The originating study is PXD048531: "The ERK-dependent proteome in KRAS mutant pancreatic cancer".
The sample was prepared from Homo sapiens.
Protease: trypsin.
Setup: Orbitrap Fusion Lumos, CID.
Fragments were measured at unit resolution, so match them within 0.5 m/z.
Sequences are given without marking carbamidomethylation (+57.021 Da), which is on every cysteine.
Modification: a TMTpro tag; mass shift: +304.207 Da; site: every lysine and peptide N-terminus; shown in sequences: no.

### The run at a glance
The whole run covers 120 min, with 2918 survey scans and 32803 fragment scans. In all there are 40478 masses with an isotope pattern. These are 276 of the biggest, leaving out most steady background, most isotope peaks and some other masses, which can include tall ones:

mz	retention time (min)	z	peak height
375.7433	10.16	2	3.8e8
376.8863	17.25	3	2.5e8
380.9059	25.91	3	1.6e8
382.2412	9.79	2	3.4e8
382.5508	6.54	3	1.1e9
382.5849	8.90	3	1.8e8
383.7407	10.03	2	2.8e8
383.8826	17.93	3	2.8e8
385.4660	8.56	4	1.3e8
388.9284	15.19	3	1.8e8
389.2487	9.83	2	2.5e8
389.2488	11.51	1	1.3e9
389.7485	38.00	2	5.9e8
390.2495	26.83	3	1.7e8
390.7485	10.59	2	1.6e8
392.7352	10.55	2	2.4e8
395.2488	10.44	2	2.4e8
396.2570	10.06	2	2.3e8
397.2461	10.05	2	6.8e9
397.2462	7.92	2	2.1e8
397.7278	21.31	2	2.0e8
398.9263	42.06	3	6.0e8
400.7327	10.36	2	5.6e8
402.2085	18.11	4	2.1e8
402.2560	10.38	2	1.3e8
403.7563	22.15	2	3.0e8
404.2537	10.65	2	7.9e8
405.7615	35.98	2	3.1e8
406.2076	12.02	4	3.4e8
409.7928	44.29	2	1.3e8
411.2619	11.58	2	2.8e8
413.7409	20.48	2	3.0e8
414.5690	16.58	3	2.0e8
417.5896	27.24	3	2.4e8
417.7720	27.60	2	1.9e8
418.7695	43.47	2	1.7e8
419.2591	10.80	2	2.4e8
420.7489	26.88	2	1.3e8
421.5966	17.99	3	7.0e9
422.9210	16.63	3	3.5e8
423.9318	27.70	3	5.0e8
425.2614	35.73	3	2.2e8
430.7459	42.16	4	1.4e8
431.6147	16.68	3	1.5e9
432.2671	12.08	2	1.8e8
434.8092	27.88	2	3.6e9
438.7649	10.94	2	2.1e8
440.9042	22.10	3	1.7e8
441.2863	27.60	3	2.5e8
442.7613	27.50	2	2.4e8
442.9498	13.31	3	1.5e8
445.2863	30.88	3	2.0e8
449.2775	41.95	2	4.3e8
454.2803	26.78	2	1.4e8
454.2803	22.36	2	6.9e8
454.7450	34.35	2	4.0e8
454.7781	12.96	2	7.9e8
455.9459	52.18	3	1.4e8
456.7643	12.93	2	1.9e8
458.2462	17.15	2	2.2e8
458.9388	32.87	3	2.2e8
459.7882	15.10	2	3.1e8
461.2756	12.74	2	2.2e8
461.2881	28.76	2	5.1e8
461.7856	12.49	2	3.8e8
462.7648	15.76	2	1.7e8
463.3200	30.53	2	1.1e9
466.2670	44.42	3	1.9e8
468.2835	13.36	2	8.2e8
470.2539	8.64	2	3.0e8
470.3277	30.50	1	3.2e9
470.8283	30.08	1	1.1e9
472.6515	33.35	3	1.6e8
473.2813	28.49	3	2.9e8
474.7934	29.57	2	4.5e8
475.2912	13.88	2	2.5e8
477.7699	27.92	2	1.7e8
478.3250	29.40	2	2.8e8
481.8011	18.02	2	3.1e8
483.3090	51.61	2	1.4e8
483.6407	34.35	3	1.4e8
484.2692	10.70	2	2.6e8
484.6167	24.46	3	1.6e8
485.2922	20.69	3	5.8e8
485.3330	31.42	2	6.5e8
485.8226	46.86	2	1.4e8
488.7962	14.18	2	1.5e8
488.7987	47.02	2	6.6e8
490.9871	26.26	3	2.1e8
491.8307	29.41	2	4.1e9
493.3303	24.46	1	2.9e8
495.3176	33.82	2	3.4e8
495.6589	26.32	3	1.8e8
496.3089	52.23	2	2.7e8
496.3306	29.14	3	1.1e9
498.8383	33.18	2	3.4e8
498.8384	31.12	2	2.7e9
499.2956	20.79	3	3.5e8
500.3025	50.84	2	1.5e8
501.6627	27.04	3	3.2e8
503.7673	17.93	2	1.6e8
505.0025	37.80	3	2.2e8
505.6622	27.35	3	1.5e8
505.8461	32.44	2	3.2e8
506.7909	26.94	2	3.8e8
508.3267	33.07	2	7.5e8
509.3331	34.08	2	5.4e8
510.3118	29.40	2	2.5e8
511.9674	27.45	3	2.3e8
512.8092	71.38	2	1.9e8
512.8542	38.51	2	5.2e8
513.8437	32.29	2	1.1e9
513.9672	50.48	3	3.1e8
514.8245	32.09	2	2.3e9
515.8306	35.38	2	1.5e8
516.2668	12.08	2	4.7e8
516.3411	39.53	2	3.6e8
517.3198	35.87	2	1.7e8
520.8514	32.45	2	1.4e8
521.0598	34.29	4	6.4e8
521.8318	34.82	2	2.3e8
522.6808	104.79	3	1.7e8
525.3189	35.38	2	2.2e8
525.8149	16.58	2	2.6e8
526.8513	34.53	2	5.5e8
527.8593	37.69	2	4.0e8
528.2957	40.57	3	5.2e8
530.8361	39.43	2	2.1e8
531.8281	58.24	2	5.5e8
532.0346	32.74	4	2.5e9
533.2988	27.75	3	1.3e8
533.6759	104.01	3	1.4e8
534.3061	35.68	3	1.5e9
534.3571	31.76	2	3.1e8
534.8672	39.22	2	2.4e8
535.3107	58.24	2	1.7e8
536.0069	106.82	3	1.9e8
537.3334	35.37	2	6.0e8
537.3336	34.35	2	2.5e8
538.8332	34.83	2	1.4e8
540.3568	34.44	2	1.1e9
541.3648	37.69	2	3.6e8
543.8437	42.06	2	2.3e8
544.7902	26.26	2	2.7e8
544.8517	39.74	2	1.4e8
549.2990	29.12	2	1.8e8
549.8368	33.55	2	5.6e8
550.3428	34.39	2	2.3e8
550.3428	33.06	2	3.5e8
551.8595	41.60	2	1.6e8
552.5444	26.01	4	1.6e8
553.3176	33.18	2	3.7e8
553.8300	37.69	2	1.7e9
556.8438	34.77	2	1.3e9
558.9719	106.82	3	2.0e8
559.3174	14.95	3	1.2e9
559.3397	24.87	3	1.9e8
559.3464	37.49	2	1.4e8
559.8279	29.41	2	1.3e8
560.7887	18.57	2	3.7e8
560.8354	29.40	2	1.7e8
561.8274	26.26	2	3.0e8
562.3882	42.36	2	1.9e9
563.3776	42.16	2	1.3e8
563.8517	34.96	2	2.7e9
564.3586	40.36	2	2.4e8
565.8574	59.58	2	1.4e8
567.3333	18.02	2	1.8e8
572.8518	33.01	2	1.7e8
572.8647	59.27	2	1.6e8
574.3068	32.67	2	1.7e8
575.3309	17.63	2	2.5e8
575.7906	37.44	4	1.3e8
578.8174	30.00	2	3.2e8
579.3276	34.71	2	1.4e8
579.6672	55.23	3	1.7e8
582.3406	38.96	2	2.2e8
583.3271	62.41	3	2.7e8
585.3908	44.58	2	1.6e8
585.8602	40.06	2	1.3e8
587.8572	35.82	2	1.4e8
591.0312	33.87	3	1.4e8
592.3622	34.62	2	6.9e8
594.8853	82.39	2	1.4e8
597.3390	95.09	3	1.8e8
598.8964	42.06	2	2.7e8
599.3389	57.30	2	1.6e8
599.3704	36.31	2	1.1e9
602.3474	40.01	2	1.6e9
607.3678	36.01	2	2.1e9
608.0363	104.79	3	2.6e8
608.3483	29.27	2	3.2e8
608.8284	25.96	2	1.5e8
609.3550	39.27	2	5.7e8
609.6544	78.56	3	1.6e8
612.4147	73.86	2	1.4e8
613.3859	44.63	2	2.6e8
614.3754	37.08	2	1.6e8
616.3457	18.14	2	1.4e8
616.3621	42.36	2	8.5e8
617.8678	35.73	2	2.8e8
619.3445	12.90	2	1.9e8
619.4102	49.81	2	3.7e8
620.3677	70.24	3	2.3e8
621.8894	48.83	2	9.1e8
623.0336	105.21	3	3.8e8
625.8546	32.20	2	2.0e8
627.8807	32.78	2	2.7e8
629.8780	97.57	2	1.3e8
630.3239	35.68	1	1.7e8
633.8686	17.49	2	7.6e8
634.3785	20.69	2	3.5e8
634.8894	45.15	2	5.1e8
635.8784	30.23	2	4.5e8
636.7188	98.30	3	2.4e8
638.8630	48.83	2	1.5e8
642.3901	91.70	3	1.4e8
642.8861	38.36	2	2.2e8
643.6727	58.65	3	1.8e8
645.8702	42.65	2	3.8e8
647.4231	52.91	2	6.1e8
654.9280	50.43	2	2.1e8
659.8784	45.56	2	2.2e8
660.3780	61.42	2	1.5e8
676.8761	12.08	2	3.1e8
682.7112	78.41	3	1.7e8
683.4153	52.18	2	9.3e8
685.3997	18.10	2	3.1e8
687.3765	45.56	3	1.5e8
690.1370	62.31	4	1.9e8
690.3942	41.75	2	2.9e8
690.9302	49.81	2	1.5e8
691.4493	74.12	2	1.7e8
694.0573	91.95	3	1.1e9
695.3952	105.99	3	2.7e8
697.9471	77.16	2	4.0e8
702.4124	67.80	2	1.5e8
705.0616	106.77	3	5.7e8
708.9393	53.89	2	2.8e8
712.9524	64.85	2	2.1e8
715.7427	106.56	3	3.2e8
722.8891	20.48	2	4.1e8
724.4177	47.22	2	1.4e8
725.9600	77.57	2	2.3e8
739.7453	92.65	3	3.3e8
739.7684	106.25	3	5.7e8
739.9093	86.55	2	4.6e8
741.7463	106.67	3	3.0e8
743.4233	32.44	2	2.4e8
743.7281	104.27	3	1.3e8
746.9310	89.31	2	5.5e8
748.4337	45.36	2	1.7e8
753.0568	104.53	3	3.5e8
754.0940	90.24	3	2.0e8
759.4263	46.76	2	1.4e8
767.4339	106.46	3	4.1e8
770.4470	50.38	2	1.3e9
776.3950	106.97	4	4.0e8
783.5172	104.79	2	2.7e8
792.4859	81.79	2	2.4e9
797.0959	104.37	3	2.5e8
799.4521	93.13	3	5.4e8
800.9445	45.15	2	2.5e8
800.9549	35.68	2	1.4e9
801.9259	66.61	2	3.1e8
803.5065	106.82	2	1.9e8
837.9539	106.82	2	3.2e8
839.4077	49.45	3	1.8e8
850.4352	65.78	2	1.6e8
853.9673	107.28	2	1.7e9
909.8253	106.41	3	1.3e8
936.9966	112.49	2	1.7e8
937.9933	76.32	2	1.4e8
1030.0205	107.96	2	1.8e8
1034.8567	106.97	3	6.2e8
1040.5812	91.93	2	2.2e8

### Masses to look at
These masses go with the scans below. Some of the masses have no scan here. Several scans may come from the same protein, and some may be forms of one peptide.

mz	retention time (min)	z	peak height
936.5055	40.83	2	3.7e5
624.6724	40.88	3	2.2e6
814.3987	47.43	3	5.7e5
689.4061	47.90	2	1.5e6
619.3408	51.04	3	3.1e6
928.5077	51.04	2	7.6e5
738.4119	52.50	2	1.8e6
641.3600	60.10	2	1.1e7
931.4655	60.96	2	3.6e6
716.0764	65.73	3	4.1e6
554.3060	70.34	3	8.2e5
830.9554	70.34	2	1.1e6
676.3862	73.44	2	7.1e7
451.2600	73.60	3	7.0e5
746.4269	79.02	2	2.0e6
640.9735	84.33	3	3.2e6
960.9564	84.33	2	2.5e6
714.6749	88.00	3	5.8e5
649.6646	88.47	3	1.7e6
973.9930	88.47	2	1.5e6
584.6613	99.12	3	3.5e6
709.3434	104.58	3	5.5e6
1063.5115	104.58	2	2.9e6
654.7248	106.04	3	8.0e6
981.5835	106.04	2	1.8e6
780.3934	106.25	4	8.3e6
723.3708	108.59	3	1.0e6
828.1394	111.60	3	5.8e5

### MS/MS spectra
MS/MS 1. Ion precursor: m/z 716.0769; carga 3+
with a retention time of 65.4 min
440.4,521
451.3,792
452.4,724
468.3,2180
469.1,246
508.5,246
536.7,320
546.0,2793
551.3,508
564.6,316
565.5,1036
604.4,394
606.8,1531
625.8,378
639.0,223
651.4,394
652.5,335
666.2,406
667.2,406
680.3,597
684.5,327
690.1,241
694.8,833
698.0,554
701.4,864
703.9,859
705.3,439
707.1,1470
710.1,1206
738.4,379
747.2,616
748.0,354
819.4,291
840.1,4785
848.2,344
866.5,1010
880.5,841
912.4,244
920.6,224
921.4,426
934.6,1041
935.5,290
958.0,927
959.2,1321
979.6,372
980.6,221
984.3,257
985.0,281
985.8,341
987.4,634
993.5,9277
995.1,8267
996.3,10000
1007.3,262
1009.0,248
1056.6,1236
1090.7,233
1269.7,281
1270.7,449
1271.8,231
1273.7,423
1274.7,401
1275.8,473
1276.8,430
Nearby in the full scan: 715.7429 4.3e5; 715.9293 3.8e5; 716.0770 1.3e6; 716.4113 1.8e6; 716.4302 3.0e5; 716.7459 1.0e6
What it could be: {"YPTFQDRPVSSLK": 0.99}
Ions assigned: 451.3: y1 +K; 651.4: y3 +SL; 738.4: y4 +S; 934.6: y6 +PV; 1090.7: y7 +R; 546.0: y7 2+; 840.1: y12 2+; 468.3: b1 +Y; 565.5: b2 +P; 1056.6: b6; 606.8: b7 2+ +R; 710.1: precursor-H2O 3+; 469.1: b1 isotope; 935.5: y6 isotope

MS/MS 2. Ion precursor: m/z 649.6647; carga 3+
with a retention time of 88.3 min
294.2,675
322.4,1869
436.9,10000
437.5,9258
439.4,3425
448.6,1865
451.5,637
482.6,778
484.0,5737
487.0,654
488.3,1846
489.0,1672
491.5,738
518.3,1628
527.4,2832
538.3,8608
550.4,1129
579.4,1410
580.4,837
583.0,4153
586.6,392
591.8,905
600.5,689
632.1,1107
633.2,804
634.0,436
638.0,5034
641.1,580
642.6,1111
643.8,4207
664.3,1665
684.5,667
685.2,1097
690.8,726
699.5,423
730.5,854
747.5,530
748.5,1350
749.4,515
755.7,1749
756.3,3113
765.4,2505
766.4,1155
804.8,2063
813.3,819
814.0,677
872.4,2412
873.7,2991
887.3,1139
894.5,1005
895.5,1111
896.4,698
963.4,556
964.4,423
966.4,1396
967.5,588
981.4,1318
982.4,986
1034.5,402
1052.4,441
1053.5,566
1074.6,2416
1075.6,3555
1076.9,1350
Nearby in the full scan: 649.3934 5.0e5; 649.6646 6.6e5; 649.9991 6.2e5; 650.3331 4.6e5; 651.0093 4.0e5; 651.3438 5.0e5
What it could be: {"LQDSFASETNLDFR": 0.99}
Ions assigned: 436.9: y3 +DFR; 550.4: y4 +L; 664.3: y5 +N; 894.5: y7 +ET; 981.4: y8 +S; 491.5: y8 2+; 1052.4: y9 +A; 600.5: y10 2+ +F; 748.5: b4; 895.5: b5 +F; 966.4: b6 +A; 484.0: b6 2+; 1053.5: b7 +S; 642.6: b9 2+ +ET; 699.5: b10 2+ +N; 756.3: b11 2+ +L; 813.3: b12 2+ +D; 887.3: b13 2+ +F; 963.4: y8-H2O; 1034.5: y9-H2O; 730.5: b4-H2O; 583.0: b8-H2O 2+; 765.4: y6 or y13 2+; 749.4: b4 isotope; 896.4: b5 isotope; 964.4: y8-H2O isotope; 967.5: b6 isotope; 982.4: y8 isotope

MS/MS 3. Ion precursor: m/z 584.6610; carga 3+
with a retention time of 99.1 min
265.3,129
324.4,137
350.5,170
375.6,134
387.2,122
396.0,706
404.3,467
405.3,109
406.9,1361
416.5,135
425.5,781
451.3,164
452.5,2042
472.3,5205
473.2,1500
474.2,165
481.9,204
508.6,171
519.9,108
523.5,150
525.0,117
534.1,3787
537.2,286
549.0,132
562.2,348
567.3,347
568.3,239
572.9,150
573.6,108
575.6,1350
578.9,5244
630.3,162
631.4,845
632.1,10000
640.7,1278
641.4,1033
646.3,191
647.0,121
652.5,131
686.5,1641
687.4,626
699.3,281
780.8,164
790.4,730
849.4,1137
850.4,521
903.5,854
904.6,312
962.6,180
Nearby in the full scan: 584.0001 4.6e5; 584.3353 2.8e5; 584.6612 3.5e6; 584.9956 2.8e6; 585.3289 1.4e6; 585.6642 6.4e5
What it could be: {"VPECLYTLPSLR": 0.99}
Ions assigned: 472.3: y4; 686.5: y6 +TL; 849.4: y7 +Y; 425.5: y7 2+; 962.6: y8 +L; 481.9: y8 2+; 404.3: b1 +V; 790.4: b4 +PEC; 903.5: b5 +L; 452.5: b5 2+; 534.1: b6 2+ +Y; 640.7: b8 2+ +TL; 567.3: y5-H2O; 575.6: b7-H2O 2+; 632.1: b8-H2O 2+; 578.9: precursor-H2O 3+; 405.3: b1 isotope; 473.2: y4 isotope; 687.4: y6 isotope; 850.4: y7 isotope; 904.6: b5 isotope

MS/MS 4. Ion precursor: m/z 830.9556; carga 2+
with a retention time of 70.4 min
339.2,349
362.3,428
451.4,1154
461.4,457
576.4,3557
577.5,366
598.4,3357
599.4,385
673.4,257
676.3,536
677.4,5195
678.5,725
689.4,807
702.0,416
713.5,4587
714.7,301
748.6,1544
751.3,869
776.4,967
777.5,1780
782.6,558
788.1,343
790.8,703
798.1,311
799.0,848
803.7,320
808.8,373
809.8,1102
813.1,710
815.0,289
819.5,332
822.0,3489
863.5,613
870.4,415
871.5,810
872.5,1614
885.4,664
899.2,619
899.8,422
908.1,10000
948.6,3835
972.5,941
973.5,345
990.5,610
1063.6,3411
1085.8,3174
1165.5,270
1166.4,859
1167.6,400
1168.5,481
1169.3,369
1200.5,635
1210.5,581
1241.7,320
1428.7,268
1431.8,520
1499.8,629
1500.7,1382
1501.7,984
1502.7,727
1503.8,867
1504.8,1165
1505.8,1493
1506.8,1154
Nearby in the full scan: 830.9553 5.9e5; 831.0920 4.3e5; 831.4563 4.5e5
What it could be: {"GVDLSGN[+0.9840]DFK": 0.99}
Ions assigned: 451.4: y1 +K; 598.4: y2 +F; 713.5: y3 +D; 885.4: y5 +GN[+0.9840]; 972.5: y6 +S; 1085.8: y7 +L; 1200.5: y8 +D; 362.3: b1 +G; 461.4: b2 +V; 576.4: b3 +D; 689.4: b4 +L; 776.4: b5 +S; 948.6: b7 +GN[+0.9840]; 1063.6: b8 +D; 1210.5: b9 +F; 748.6: a5; 822.0: precursor-H2O 2+; 577.5: b3 isotope; 599.4: y2 isotope; 973.5: y6 isotope

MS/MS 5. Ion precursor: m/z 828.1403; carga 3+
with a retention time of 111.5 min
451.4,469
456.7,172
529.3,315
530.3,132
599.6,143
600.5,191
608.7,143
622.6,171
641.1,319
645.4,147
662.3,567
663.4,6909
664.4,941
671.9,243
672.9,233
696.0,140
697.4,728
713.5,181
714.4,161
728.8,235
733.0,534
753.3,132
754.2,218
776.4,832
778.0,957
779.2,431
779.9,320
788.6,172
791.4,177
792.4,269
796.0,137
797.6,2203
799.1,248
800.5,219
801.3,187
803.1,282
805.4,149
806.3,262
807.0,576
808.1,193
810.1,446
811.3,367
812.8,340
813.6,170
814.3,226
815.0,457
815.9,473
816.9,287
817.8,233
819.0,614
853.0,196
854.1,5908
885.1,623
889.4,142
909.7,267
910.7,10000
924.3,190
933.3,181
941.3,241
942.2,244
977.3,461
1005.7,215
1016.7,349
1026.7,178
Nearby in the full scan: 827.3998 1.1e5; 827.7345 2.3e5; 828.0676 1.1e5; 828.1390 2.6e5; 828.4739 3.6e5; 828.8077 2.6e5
What it could be: {"QTAVSVENFIAELLPDK": 0.90}
Ions assigned: 451.4: y1 +K; 663.4: y3 +PD; 776.4: y4 +L; 797.6: b12 2+; 854.1: b13 2+ +L; 910.7: b14 2+ +L; 664.4: y3 isotope

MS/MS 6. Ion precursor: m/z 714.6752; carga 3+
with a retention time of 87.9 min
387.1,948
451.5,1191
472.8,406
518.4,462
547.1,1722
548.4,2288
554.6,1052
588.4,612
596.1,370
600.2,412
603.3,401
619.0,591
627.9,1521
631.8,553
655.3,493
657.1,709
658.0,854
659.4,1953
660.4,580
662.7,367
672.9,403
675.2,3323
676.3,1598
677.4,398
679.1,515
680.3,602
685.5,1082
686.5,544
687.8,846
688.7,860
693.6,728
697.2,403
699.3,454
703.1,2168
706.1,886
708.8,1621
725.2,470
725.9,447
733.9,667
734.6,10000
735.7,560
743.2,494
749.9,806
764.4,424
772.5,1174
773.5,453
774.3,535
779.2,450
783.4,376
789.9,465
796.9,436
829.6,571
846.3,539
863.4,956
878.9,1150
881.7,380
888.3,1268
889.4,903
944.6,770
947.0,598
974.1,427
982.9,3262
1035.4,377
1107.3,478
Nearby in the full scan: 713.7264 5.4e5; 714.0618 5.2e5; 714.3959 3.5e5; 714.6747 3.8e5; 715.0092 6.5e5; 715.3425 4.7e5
What it could be: {"GLLALGDYM[+15.9949]NVQCHAC": 0.99}
Ions assigned: 387.1: y3 +HAC; 547.1: y4 +C; 675.2: y5 +Q; 774.3: y6 +V; 888.3: y7 +N; 1035.4: y8 +M[+15.9949]; 588.4: b3 +GLL; 659.4: b4 +A; 772.5: b5 +L; 829.6: b6 +G; 944.6: b7 +D; 554.6: b8 2+ +Y; 627.9: b9 2+ +M[+15.9949]; 734.6: b11 2+ +NV; 878.9: b13 2+ +QC; 947.0: b14 2+ +H; 982.9: b15 2+ +A; 708.8: precursor-H2O 3+; 660.4: b4 isotope; 676.3: y5 isotope; 773.5: b5 isotope; 889.4: y7 isotope

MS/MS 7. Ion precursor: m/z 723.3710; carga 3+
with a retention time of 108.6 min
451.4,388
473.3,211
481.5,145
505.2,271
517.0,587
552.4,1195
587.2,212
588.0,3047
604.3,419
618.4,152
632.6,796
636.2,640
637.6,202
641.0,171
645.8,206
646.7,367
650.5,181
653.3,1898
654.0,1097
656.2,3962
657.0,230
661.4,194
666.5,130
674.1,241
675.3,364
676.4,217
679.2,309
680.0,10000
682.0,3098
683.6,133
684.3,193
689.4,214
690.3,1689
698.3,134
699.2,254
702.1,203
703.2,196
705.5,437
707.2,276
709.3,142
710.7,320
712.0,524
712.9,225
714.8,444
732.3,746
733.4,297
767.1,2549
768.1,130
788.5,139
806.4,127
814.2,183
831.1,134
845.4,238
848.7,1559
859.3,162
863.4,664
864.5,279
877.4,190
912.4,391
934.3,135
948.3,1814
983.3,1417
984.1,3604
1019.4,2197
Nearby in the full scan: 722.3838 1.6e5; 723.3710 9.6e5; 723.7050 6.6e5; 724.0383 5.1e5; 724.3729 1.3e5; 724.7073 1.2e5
What it could be: {"NINADEAAAMGAVYQAAAL": 0.90}
Ions assigned: 473.3: y5; 636.2: y6 +Y; 863.4: y9 +GAV; 552.4: b8 2+; 588.0: b9 2+ +A; 653.3: b10 2+ +M; 682.0: b11 2+ +G; 767.1: b13 2+ +AV; 848.7: b14 2+ +Y; 948.3: b16 2+ +QA; 983.3: b17 2+ +A; 1019.4: b18 2+ +A; 864.5: y9 isotope

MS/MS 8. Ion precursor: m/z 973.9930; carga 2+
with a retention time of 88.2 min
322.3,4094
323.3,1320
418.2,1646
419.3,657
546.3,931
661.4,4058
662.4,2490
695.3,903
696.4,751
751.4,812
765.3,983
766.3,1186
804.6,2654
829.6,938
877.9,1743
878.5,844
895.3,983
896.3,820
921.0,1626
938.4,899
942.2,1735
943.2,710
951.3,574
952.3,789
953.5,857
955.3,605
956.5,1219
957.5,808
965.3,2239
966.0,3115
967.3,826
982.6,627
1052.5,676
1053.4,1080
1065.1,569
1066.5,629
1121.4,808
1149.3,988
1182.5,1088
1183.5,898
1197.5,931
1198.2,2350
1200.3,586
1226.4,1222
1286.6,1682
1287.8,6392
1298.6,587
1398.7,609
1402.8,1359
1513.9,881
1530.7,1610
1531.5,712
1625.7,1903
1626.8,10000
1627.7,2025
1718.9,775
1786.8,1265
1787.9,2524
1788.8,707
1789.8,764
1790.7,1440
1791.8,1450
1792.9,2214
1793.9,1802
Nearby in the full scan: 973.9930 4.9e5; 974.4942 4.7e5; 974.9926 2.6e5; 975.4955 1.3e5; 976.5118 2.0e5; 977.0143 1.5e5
Same neutral mass as scan 2, in a different charge state and at about the same time. The peaks in common include scan 2's b5, b7 and y9.
What it could be: {"LQDSFASETNLDFR": 0.98}
Ions assigned: 322.3: y2 +FR; 765.3: y6; 1052.5: y9 +ASE; 1286.6: y11 +SF; 418.2: b1 +L; 546.3: b2 +Q; 661.4: b3 +D; 895.3: b5 +SF; 1053.4: b7 +AS; 1625.7: b12; 878.5: b5-NH3; 938.4: a6; 1182.5: b8 or y10-NH3; 965.3: precursor-H2O 2+

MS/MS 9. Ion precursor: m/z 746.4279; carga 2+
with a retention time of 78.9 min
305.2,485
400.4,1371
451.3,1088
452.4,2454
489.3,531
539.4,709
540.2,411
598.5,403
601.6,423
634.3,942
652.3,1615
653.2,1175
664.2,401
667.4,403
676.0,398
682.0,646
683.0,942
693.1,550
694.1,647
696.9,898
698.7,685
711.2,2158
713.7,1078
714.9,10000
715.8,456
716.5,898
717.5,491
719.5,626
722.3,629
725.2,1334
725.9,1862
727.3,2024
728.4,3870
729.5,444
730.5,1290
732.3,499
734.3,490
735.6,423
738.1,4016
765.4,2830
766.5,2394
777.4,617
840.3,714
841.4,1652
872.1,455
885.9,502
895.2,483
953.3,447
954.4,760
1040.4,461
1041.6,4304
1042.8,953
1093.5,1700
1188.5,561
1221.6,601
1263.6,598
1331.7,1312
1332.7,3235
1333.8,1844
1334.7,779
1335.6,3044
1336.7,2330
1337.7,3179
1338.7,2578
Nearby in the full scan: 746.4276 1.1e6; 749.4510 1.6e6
What it could be: {"FSLLPTEQPR": 0.90}
Ions assigned: 727.3: y6; 840.3: y7 +L; 1040.4: y9 +SL; 452.4: b1 +F; 539.4: b2 +S; 652.3: b3 +L; 765.4: b4 +L; 634.3: b3-H2O

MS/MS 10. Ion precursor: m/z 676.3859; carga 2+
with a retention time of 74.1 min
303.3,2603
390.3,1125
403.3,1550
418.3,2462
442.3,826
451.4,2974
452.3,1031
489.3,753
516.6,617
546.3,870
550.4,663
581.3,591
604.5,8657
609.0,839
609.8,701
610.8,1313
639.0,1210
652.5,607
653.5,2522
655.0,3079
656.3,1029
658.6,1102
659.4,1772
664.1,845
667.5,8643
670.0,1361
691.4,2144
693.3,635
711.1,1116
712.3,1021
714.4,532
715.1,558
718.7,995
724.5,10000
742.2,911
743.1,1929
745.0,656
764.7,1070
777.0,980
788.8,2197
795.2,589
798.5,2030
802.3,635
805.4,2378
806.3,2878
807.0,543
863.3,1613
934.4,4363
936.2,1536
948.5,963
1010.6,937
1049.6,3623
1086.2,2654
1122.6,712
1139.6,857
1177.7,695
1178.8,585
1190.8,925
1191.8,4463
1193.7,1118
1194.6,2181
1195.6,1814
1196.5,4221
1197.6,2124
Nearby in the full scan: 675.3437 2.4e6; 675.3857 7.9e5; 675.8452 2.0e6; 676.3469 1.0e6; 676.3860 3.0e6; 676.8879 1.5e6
What it could be: {"LAGLFNEQR": 0.99}
Ions assigned: 303.3: y2 +QR; 693.3: y5 +FNE; 806.3: y6 +L; 863.3: y7 +G; 934.4: y8 +A; 418.3: b1 +L; 489.3: b2 +A; 659.4: b4 +GL; 1049.6: b7 +FNE; 1177.7: b8 +Q; 390.3: a1; 546.3: b3 or y4; 667.5: precursor-H2O 2+; 1178.8: b8 isotope

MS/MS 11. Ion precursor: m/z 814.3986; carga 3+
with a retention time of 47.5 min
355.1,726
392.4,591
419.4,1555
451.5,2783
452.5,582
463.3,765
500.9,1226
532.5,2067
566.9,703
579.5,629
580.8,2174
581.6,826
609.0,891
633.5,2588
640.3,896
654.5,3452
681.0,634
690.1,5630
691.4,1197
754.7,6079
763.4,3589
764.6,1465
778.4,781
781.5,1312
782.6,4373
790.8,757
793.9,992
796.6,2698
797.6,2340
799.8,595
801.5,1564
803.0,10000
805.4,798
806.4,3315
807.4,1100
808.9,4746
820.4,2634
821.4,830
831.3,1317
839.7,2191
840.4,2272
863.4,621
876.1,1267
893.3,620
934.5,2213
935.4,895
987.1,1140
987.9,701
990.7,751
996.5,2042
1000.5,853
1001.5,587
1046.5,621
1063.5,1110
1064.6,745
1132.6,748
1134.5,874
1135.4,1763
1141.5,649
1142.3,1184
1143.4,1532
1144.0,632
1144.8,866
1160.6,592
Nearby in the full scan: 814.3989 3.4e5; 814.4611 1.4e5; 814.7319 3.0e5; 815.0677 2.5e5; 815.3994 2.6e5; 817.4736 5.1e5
What it could be: {"SAPMN[+0.9840]GHCFAENGPSQK": 0.98}
Ions assigned: 579.5: y2 +QK; 763.4: y4 +PS; 820.4: y5 +G; 934.5: y6 +N; 1063.5: y7 +E; 532.5: y7 2+; 1134.5: y8 +A; 876.1: y13 2+; 463.3: b2 +SA; 691.4: b4 +PM; 806.4: b5 +N[+0.9840]; 863.4: b6 +G; 1000.5: b7 +H; 500.9: b7 2+; 1160.6: b8 +C; 580.8: b8 2+; 654.5: b9 2+ +F; 690.1: b10 2+ +A; 754.7: b11 2+ +E; 839.7: b13 2+ +NG; 1046.5: y7-NH3; 681.0: b10-H2O 2+; 987.1: b16-H2O 2+; 778.4: a5; 764.6: y4 isotope; 807.4: b5 isotope; 821.4: y5 isotope; 935.4: y6 isotope; 1001.5: b7 isotope; 1064.6: y7 isotope

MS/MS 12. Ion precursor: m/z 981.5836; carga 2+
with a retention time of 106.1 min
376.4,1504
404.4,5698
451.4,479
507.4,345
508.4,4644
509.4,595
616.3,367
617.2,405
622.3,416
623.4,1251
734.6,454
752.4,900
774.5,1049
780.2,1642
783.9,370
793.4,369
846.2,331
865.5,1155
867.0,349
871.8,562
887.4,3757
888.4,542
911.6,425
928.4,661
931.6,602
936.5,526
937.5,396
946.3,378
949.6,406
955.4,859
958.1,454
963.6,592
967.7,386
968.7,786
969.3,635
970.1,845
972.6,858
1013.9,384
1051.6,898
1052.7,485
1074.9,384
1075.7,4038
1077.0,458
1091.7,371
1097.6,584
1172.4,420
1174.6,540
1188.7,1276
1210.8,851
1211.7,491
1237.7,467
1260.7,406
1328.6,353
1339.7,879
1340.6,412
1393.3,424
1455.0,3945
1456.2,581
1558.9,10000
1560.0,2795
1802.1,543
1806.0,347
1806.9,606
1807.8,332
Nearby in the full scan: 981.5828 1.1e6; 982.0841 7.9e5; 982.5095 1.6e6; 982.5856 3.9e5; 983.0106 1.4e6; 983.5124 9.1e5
What it could be: {"VPCILPIIEN[+0.9840]GK": 0.99}
Ions assigned: 451.4: y1 +K; 508.4: y2 +G; 623.4: y3 +N[+0.9840]; 752.4: y4 +E; 865.5: y5 +I; 1075.7: y7 +PI; 1188.7: y8 +L; 1558.9: y11 +PCI; 780.2: y11 2+; 404.4: b1 +V; 774.5: b4 +PCI; 887.4: b5 +L; 1097.6: b7 +PI; 1210.8: b8 +I; 1339.7: b9 +E; 1455.0: b10 +N[+0.9840]; 376.4: a1; 972.6: precursor-H2O 2+; 509.4: y2 isotope; 888.4: b5 isotope; 1211.7: b8 isotope; 1340.6: b9 isotope; 1456.2: b10 isotope; 1560.0: y11 isotope

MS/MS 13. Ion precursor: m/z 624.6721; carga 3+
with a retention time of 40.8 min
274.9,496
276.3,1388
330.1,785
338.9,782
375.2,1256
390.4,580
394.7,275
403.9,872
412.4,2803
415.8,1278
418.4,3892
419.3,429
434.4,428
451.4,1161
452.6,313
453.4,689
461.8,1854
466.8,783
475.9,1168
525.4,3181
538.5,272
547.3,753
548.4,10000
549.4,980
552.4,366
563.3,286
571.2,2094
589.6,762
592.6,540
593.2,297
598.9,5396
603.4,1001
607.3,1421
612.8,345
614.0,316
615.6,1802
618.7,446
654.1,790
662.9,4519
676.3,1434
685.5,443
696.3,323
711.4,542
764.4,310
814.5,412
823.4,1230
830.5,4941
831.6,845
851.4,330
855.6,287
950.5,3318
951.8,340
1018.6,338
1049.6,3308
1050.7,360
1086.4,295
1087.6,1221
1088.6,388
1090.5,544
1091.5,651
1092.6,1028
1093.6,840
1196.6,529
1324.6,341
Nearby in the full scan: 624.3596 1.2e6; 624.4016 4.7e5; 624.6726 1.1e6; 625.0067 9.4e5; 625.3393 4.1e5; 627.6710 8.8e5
What it could be: {"ENTDSVVM[+15.9949]QPK": 0.99}
Ions assigned: 451.4: y1 +K; 548.4: y2 +P; 676.3: y3 +Q; 338.9: y3 2+; 823.4: y4 +M[+15.9949]; 412.4: y4 2+; 461.8: y5 2+ +V; 764.4: b4; 851.4: b5 +S; 950.5: b6 +V; 475.9: b6 2+; 1049.6: b7 +V; 525.4: b7 2+; 1196.6: b8 +M[+15.9949]; 598.9: b8 2+; 603.4: y8-H2O 2+; 466.8: b6-H2O 2+; 662.9: y9 2+ or b9 2+; 452.6: y1 isotope; 549.4: y2 isotope; 1050.7: b7 isotope

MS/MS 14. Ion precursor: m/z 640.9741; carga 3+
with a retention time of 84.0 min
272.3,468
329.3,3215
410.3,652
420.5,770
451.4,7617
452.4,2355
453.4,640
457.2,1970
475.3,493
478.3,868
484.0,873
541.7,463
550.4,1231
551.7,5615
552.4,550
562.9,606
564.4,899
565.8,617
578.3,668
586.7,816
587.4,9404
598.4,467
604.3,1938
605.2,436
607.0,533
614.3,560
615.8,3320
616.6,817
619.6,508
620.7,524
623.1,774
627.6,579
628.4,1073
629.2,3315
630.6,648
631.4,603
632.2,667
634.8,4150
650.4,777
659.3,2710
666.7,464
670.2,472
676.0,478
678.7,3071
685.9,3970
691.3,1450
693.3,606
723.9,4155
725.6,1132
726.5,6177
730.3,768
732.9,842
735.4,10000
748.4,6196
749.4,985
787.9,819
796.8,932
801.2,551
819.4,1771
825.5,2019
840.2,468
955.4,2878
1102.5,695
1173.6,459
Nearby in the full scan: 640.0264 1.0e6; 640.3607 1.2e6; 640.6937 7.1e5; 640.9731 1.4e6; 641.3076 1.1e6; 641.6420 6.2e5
What it could be: {"GTDDFDFAGSFQGPR": 0.99}
Ions assigned: 272.3: y2 +PR; 329.3: y3 +G; 457.2: y4 +Q; 604.3: y5 +F; 691.3: y6 +S; 748.4: y7 +G; 819.4: y8 +A; 410.3: y8 2+; 484.0: y9 2+ +F; 578.3: b3 +GTD; 693.3: b4 +D; 955.4: b6 +FD; 478.3: b6 2+; 1102.5: b7 +F; 551.7: b7 2+; 1173.6: b8 +A; 587.4: b8 2+; 615.8: b9 2+ +G; 659.3: b10 2+ +S; 732.9: b11 2+ +F; 796.8: b12 2+ +Q; 825.5: b13 2+ +G; 650.4: b10-H2O 2+; 723.9: b11-H2O 2+; 787.9: b12-H2O 2+; 550.4: a3; 605.2: y5 isotope; 749.4: y7 isotope

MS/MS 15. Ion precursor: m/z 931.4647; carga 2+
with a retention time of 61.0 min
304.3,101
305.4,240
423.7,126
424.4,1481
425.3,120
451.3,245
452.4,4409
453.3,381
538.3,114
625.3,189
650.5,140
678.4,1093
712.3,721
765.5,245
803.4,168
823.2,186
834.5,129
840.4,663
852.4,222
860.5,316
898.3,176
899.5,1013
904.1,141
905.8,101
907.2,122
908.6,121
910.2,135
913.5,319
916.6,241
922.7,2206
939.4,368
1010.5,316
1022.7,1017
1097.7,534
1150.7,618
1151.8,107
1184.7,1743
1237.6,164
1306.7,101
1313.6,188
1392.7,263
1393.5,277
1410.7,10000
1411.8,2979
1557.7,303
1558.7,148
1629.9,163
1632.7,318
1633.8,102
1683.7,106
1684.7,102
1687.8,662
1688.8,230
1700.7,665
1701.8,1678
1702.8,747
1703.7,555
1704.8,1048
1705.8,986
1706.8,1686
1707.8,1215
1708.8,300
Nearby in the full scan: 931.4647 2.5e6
What it could be: {"FPESSAVQSSSFER": 0.99}
Ions assigned: 451.3: y3 +FER; 712.3: y6 +SSS; 840.4: y7 +Q; 939.4: y8 +V; 1010.5: y9 +A; 1097.7: y10 +S; 1184.7: y11 +S; 1410.7: y13 +PE; 452.4: b1 +F; 678.4: b3 +PE; 765.5: b4 +S; 852.4: b5 +S; 1022.7: b7 +AV; 1150.7: b8 +Q; 1687.8: b13; 1392.7: y13-H2O; 424.4: a1; 922.7: precursor-H2O 2+; 453.3: b1 isotope; 1151.8: b8 isotope; 1688.8: b13 isotope

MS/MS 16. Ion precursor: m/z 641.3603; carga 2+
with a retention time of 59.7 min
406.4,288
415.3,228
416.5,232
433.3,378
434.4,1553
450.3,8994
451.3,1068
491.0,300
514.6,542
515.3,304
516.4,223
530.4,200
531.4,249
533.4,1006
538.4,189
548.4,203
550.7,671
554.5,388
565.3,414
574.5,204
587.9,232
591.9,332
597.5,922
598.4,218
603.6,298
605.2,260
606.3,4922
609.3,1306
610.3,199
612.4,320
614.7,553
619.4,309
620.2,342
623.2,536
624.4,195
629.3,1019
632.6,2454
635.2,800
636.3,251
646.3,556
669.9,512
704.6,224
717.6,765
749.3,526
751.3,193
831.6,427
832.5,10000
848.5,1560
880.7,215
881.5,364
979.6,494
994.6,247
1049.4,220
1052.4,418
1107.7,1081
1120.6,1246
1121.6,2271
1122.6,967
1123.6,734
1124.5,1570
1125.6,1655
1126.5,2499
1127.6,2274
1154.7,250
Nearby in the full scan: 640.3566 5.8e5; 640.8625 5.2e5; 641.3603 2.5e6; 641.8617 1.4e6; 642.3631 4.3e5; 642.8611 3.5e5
What it could be: {"EVLADFQR": 0.99}
Ions assigned: 450.3: y3 +FQR; 565.3: y4 +D; 848.5: y7 +VLA; 434.4: b1 +E; 533.4: b2 +V; 717.6: b4 +LA; 832.5: b5 +D; 979.6: b6 +F; 1107.7: b7 +Q; 433.3: y3-NH3; 619.4: y5-NH3; 515.3: b2-H2O; 406.4: a1; 632.6: precursor-H2O 2+; 451.3: y3 isotope

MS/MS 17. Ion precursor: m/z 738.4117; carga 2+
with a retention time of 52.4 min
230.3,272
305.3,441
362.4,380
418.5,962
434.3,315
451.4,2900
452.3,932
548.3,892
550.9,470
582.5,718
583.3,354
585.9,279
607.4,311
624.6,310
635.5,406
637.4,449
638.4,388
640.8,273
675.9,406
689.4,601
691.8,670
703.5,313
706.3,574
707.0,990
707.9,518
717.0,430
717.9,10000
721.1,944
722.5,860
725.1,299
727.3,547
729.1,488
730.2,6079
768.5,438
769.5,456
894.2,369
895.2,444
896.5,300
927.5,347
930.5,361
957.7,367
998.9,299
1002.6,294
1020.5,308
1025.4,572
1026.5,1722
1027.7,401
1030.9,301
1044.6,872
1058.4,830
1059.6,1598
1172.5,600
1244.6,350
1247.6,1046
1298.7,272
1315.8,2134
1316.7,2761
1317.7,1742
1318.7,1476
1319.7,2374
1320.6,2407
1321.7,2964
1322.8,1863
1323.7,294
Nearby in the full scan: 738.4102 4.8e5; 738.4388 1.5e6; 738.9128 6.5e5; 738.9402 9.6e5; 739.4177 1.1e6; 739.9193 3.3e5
What it could be: {"GASSTWMK": 0.95}
Ions assigned: 451.4: y1 +K; 582.5: y2 +M; 768.5: y3 +W; 362.4: b1 +G; 607.4: b4 +ASS; 434.3: y1-NH3; 1026.5: y6-NH3; 730.2: precursor-NH3 2+; 452.3: y1 isotope; 583.3: y2 isotope

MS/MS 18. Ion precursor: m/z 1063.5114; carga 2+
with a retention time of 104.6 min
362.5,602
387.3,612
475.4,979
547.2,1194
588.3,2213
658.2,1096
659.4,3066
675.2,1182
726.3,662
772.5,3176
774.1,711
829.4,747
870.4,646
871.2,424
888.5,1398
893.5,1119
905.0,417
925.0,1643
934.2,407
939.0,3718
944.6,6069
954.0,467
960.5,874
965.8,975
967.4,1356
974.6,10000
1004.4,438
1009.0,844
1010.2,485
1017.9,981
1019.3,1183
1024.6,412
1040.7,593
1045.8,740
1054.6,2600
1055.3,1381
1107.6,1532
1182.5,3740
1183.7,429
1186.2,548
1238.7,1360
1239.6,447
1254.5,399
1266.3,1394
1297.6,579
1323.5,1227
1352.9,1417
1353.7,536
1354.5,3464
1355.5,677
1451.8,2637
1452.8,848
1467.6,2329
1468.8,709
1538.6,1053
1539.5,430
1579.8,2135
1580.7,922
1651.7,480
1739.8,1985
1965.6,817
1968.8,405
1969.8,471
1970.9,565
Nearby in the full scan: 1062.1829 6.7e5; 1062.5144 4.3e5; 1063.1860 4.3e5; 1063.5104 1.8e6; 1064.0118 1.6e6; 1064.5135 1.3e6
Against scan 6, this peptide measures about 16.00 Da lighter. The peaks in common include scan 6's b5, b6, b7, y3, y4, y5, y6 and y7. Moved by the same mass, divided by the ion's charge: that scan's b14 2+ to 939.0, b15 2+ to 974.6, y8 to 1019.3.
What it could be: {"GLLALGDYMNVQCHAC": 0.99}
Ions assigned: 387.3: y3 +HAC; 547.2: y4 +C; 675.2: y5 +Q; 774.1: y6 +V; 888.5: y7 +N; 1019.3: y8 +M; 1182.5: y9 +Y; 1297.6: y10 +D; 1354.5: y11 +G; 1467.6: y12 +L; 1538.6: y13 +A; 1651.7: y14 +L; 475.4: b2 +GL; 588.3: b3 +L; 659.4: b4 +A; 772.5: b5 +L; 829.4: b6 +G; 944.6: b7 +D; 1107.6: b8 +Y; 1238.7: b9 +M; 1352.9: b10 +N; 1451.8: b11 +V; 1579.8: b12 +Q; 1739.8: b13 +C; 939.0: b14 2+ +H; 974.6: b15 2+ +A; 658.2: y5-NH3; 870.4: y7-H2O; 1054.6: precursor-H2O 2+; 1239.6: b9 isotope; 1353.7: b10 isotope; 1355.5: y11 isotope; 1452.8: b11 isotope; 1468.8: y12 isotope; 1539.5: y13 isotope; 1580.7: b12 isotope

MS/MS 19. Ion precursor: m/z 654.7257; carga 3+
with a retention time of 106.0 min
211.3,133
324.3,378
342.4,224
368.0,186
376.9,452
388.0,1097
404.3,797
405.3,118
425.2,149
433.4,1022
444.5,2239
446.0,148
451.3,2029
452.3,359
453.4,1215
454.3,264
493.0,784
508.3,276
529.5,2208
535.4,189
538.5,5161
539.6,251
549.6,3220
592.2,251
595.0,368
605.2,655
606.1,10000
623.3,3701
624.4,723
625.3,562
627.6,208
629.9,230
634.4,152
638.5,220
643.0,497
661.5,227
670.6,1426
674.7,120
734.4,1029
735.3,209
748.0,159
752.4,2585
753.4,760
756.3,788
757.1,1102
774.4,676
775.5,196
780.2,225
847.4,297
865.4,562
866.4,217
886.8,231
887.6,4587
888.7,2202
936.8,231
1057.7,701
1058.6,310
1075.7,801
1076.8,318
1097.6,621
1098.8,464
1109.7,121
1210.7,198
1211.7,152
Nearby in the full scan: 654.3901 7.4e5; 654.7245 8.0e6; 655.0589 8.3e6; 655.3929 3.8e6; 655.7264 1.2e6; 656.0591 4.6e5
The same neutral mass as scan 12, at another charge and at about the same time. Shared peaks include that scan's b8, y1, y2, y3, y4, y5, y7 and y11 2+.
What it could be: {"VPCILPIIEN[+0.9840]GK": 0.98}
Ions assigned: 451.3: y1 +K; 508.3: y2 +G; 623.3: y3 +N[+0.9840]; 752.4: y4 +E; 376.9: y4 2+; 865.4: y5 +I; 1075.7: y7 +PI; 538.5: y7 2+; 595.0: y8 2+ +L; 780.2: y11 2+ +PCI; 404.3: b1 +V; 774.4: b4 +PCI; 388.0: b4 2+; 887.6: b5 +L; 444.5: b5 2+; 493.0: b6 2+ +P; 1097.6: b7 +I; 549.6: b7 2+; 1210.7: b8 +I; 606.1: b8 2+; 670.6: b9 2+ +E; 734.4: y4-H2O; 847.4: y5-H2O; 1057.7: y7-H2O; 529.5: y7-H2O 2+; 433.4: y5 2+ or y1-H2O; 405.3: b1 isotope; 452.3: y1 isotope; 624.4: y3 isotope; 735.3: y4-H2O isotope; 753.4: y4 isotope; 775.5: b4 isotope; 866.4: y5 isotope; 888.7: b5 isotope; 1076.8: y7 isotope; 1098.8: b7 isotope; 1211.7: b8 isotope

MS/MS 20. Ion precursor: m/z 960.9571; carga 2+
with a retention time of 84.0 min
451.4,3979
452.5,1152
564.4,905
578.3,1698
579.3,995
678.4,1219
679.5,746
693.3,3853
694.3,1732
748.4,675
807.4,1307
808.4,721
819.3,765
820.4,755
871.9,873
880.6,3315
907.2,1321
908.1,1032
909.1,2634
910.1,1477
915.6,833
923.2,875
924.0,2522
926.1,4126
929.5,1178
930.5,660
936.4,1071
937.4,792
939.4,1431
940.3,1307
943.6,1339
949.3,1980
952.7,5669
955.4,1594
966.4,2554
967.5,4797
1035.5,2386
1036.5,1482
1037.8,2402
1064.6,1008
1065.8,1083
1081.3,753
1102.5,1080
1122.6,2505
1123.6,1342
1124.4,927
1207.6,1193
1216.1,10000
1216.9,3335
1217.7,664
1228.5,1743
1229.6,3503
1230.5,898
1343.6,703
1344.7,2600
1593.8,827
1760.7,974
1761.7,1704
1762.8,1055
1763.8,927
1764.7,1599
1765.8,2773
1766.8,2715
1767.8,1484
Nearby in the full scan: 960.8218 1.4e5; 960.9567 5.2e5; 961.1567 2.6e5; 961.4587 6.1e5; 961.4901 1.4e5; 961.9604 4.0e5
The same neutral mass as scan 14, at another charge and at about the same time. The peaks in common include that scan's b3, b4, b6, b7, y7 and y8.
What it could be: {"GTDDFDFAGSFQGPR": 0.99}
Ions assigned: 748.4: y7; 819.3: y8 +A; 966.4: y9 +F; 1081.3: y10 +D; 1228.5: y11 +F; 1343.6: y12 +D; 578.3: b3 +GTD; 693.3: b4 +D; 955.4: b6 +FD; 1102.5: b7 +F; 694.3: b4 isotope

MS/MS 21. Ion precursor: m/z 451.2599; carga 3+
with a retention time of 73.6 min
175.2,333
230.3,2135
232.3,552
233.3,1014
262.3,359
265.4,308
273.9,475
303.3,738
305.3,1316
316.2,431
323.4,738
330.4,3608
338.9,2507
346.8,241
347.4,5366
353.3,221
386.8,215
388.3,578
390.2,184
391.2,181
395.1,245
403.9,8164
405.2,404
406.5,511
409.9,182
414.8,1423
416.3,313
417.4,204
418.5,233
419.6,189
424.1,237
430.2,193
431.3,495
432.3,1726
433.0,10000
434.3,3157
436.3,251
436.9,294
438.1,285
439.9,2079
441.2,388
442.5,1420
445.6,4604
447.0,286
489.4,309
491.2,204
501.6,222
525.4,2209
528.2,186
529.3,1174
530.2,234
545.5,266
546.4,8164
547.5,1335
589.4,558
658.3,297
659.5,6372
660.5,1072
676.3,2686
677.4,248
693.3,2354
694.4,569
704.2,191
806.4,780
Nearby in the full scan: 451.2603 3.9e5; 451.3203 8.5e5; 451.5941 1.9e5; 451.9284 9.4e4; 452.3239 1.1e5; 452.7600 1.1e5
The same neutral mass as scan 10, at another charge and at about the same time. Recurring here: scan 10's b2, b4, y2 and y5.
What it could be: {"LAGLFNEQR": 0.99}
Ions assigned: 175.2: y1 +R; 303.3: y2 +Q; 693.3: y5 +FNE; 347.4: y5 2+; 489.4: b2 +LA; 659.5: b4 +GL; 330.4: b4 2+; 525.4: b7 2+ +FNE; 589.4: b8 2+ +Q; 676.3: y5-NH3; 403.9: y6 2+ or b5 2+; 432.3: y3 or y7 2+; 529.3: y4-NH3 or b3-NH3; 546.4: y4 or b3; 445.6: precursor-H2O 3+; 660.5: b4 isotope; 677.4: y5-NH3 isotope; 694.4: y5 isotope

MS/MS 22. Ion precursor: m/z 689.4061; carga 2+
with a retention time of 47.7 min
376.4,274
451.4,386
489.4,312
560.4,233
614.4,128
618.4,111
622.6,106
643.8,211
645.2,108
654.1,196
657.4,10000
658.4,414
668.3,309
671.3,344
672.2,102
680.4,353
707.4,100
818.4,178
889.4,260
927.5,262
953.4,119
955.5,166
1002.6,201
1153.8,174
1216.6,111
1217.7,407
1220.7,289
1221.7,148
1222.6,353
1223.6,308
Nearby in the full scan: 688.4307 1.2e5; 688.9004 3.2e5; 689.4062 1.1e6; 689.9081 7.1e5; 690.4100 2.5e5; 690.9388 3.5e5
What it could be: {"ALAM[+15.9949]GYK": 0.90}
Ions assigned: 451.4: y1 +K; 614.4: y2 +Y; 671.3: y3 +G; 889.4: y5 +AM[+15.9949]; 1002.6: y6 +L; 376.4: b1 +A; 489.4: b2 +L; 560.4: b3 +A; 707.4: b4 +M[+15.9949]; 927.5: b6 +GY; 680.4: precursor-H2O 2+; 672.2: y3 isotope

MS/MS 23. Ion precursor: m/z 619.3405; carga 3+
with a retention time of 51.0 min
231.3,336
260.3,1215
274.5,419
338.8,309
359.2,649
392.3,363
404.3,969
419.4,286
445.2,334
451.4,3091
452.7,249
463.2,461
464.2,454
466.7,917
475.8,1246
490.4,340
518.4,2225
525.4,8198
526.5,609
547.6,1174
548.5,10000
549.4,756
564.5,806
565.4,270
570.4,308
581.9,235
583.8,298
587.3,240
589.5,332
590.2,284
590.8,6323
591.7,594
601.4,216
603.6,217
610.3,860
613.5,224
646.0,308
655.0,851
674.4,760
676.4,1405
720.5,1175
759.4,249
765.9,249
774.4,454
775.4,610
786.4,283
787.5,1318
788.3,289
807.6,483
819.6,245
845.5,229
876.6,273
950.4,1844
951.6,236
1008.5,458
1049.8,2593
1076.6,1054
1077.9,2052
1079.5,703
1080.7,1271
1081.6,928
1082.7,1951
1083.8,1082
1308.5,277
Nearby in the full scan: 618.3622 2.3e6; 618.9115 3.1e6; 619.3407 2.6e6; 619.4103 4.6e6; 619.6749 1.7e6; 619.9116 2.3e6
Relative to scan 13, the neutral mass is about 15.99 Da lighter. Shared peaks include scan 13's b6, b6 2+, b7, b7 2+, y1, y2, y3 and y3 2+. Moved by the same mass, divided by the ion's charge: that scan's b8 2+ to 590.8, y4 to 807.6, y4 2+ to 404.3.
What it could be: {"ENTDSVVMQPK": 0.99}
Ions assigned: 451.4: y1 +K; 548.5: y2 +P; 676.4: y3 +Q; 338.8: y3 2+; 807.6: y4 +M; 404.3: y4 2+; 950.4: b6; 475.8: b6 2+; 1049.8: b7 +V; 525.4: b7 2+; 590.8: b8 2+ +M; 466.7: b6-H2O 2+; 581.9: b8-H2O 2+; 655.0: y9 2+ or b9 2+; 549.4: y2 isotope; 951.6: b6 isotope

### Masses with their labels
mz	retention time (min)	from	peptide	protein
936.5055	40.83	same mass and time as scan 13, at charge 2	ENTDSVVM[+15.9949]QPK	CEBPZ
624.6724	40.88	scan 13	ENTDSVVM[+15.9949]QPK	CEBPZ
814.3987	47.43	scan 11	SAPMN[+0.9840]GHCFAENGPSQK	ERRFI1
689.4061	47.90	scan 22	ALAM[+15.9949]GYK	-
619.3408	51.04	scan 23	ENTDSVVMQPK	CEBPZ
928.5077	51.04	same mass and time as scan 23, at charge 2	ENTDSVVMQPK	CEBPZ
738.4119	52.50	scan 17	GASSTWMK	CEBPZ
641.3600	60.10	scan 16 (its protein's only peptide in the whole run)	EVLADFQR	CRTAP (rests on one peptide)
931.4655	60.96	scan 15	FPESSAVQSSSFER	SLTM
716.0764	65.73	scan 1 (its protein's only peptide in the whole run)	YPTFQDRPVSSLK	SH3BP4 (rests on one peptide)
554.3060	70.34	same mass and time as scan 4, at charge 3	GVDLSGN[+0.9840]DFK	FLII
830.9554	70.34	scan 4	GVDLSGN[+0.9840]DFK	FLII
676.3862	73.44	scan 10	LAGLFNEQR	HYOU1
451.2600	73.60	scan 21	LAGLFNEQR	HYOU1
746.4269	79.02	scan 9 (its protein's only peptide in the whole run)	FSLLPTEQPR	ACD (rests on one peptide)
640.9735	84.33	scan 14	GTDDFDFAGSFQGPR	CEBPZ
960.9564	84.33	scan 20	GTDDFDFAGSFQGPR	CEBPZ
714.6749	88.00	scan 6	GLLALGDYM[+15.9949]NVQCHAC	EIF4A3
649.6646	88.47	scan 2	LQDSFASETNLDFR	NUP205
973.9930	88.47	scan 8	LQDSFASETNLDFR	NUP205
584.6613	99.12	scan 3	VPECLYTLPSLR	FLII
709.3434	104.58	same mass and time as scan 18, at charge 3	GLLALGDYMNVQCHAC	EIF4A3
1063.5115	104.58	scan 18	GLLALGDYMNVQCHAC	EIF4A3
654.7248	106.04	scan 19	VPCILPIIEN[+0.9840]GK	ERRFI1
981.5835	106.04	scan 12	VPCILPIIEN[+0.9840]GK	ERRFI1
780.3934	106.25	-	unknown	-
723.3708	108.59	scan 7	NINADEAAAMGAVYQAAAL	HYOU1
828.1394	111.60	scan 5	QTAVSVENFIAELLPDK	PRRC1

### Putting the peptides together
- Scans 3 and 4: 2 peptides of Protein flightless-1 homolog (FLII, Q13045). These scans cover residues 12-21 and 238-249 of its 1269 residues.
- Scans 7, 10 and 21: 2 peptides of Hypoxia up-regulated protein 1 (HYOU1, Q9Y4L1). These scans cover residues 283-291 and 408-426 of its 999 residues.
- Scans 11, 12 and 19: 2 peptides of ERBB receptor feedback inhibitor 1 (ERRFI1, Q9UJM3). These scans cover residues 73-89 and 376-387 of its 462 residues.
- Scans 13, 14, 17, 20 and 23: 3 peptides of CCAAT/enhancer-binding protein zeta (CEBPZ, Q03701). These scans cover residues 229-236, 771-781 and 950-964 of its 1054 residues.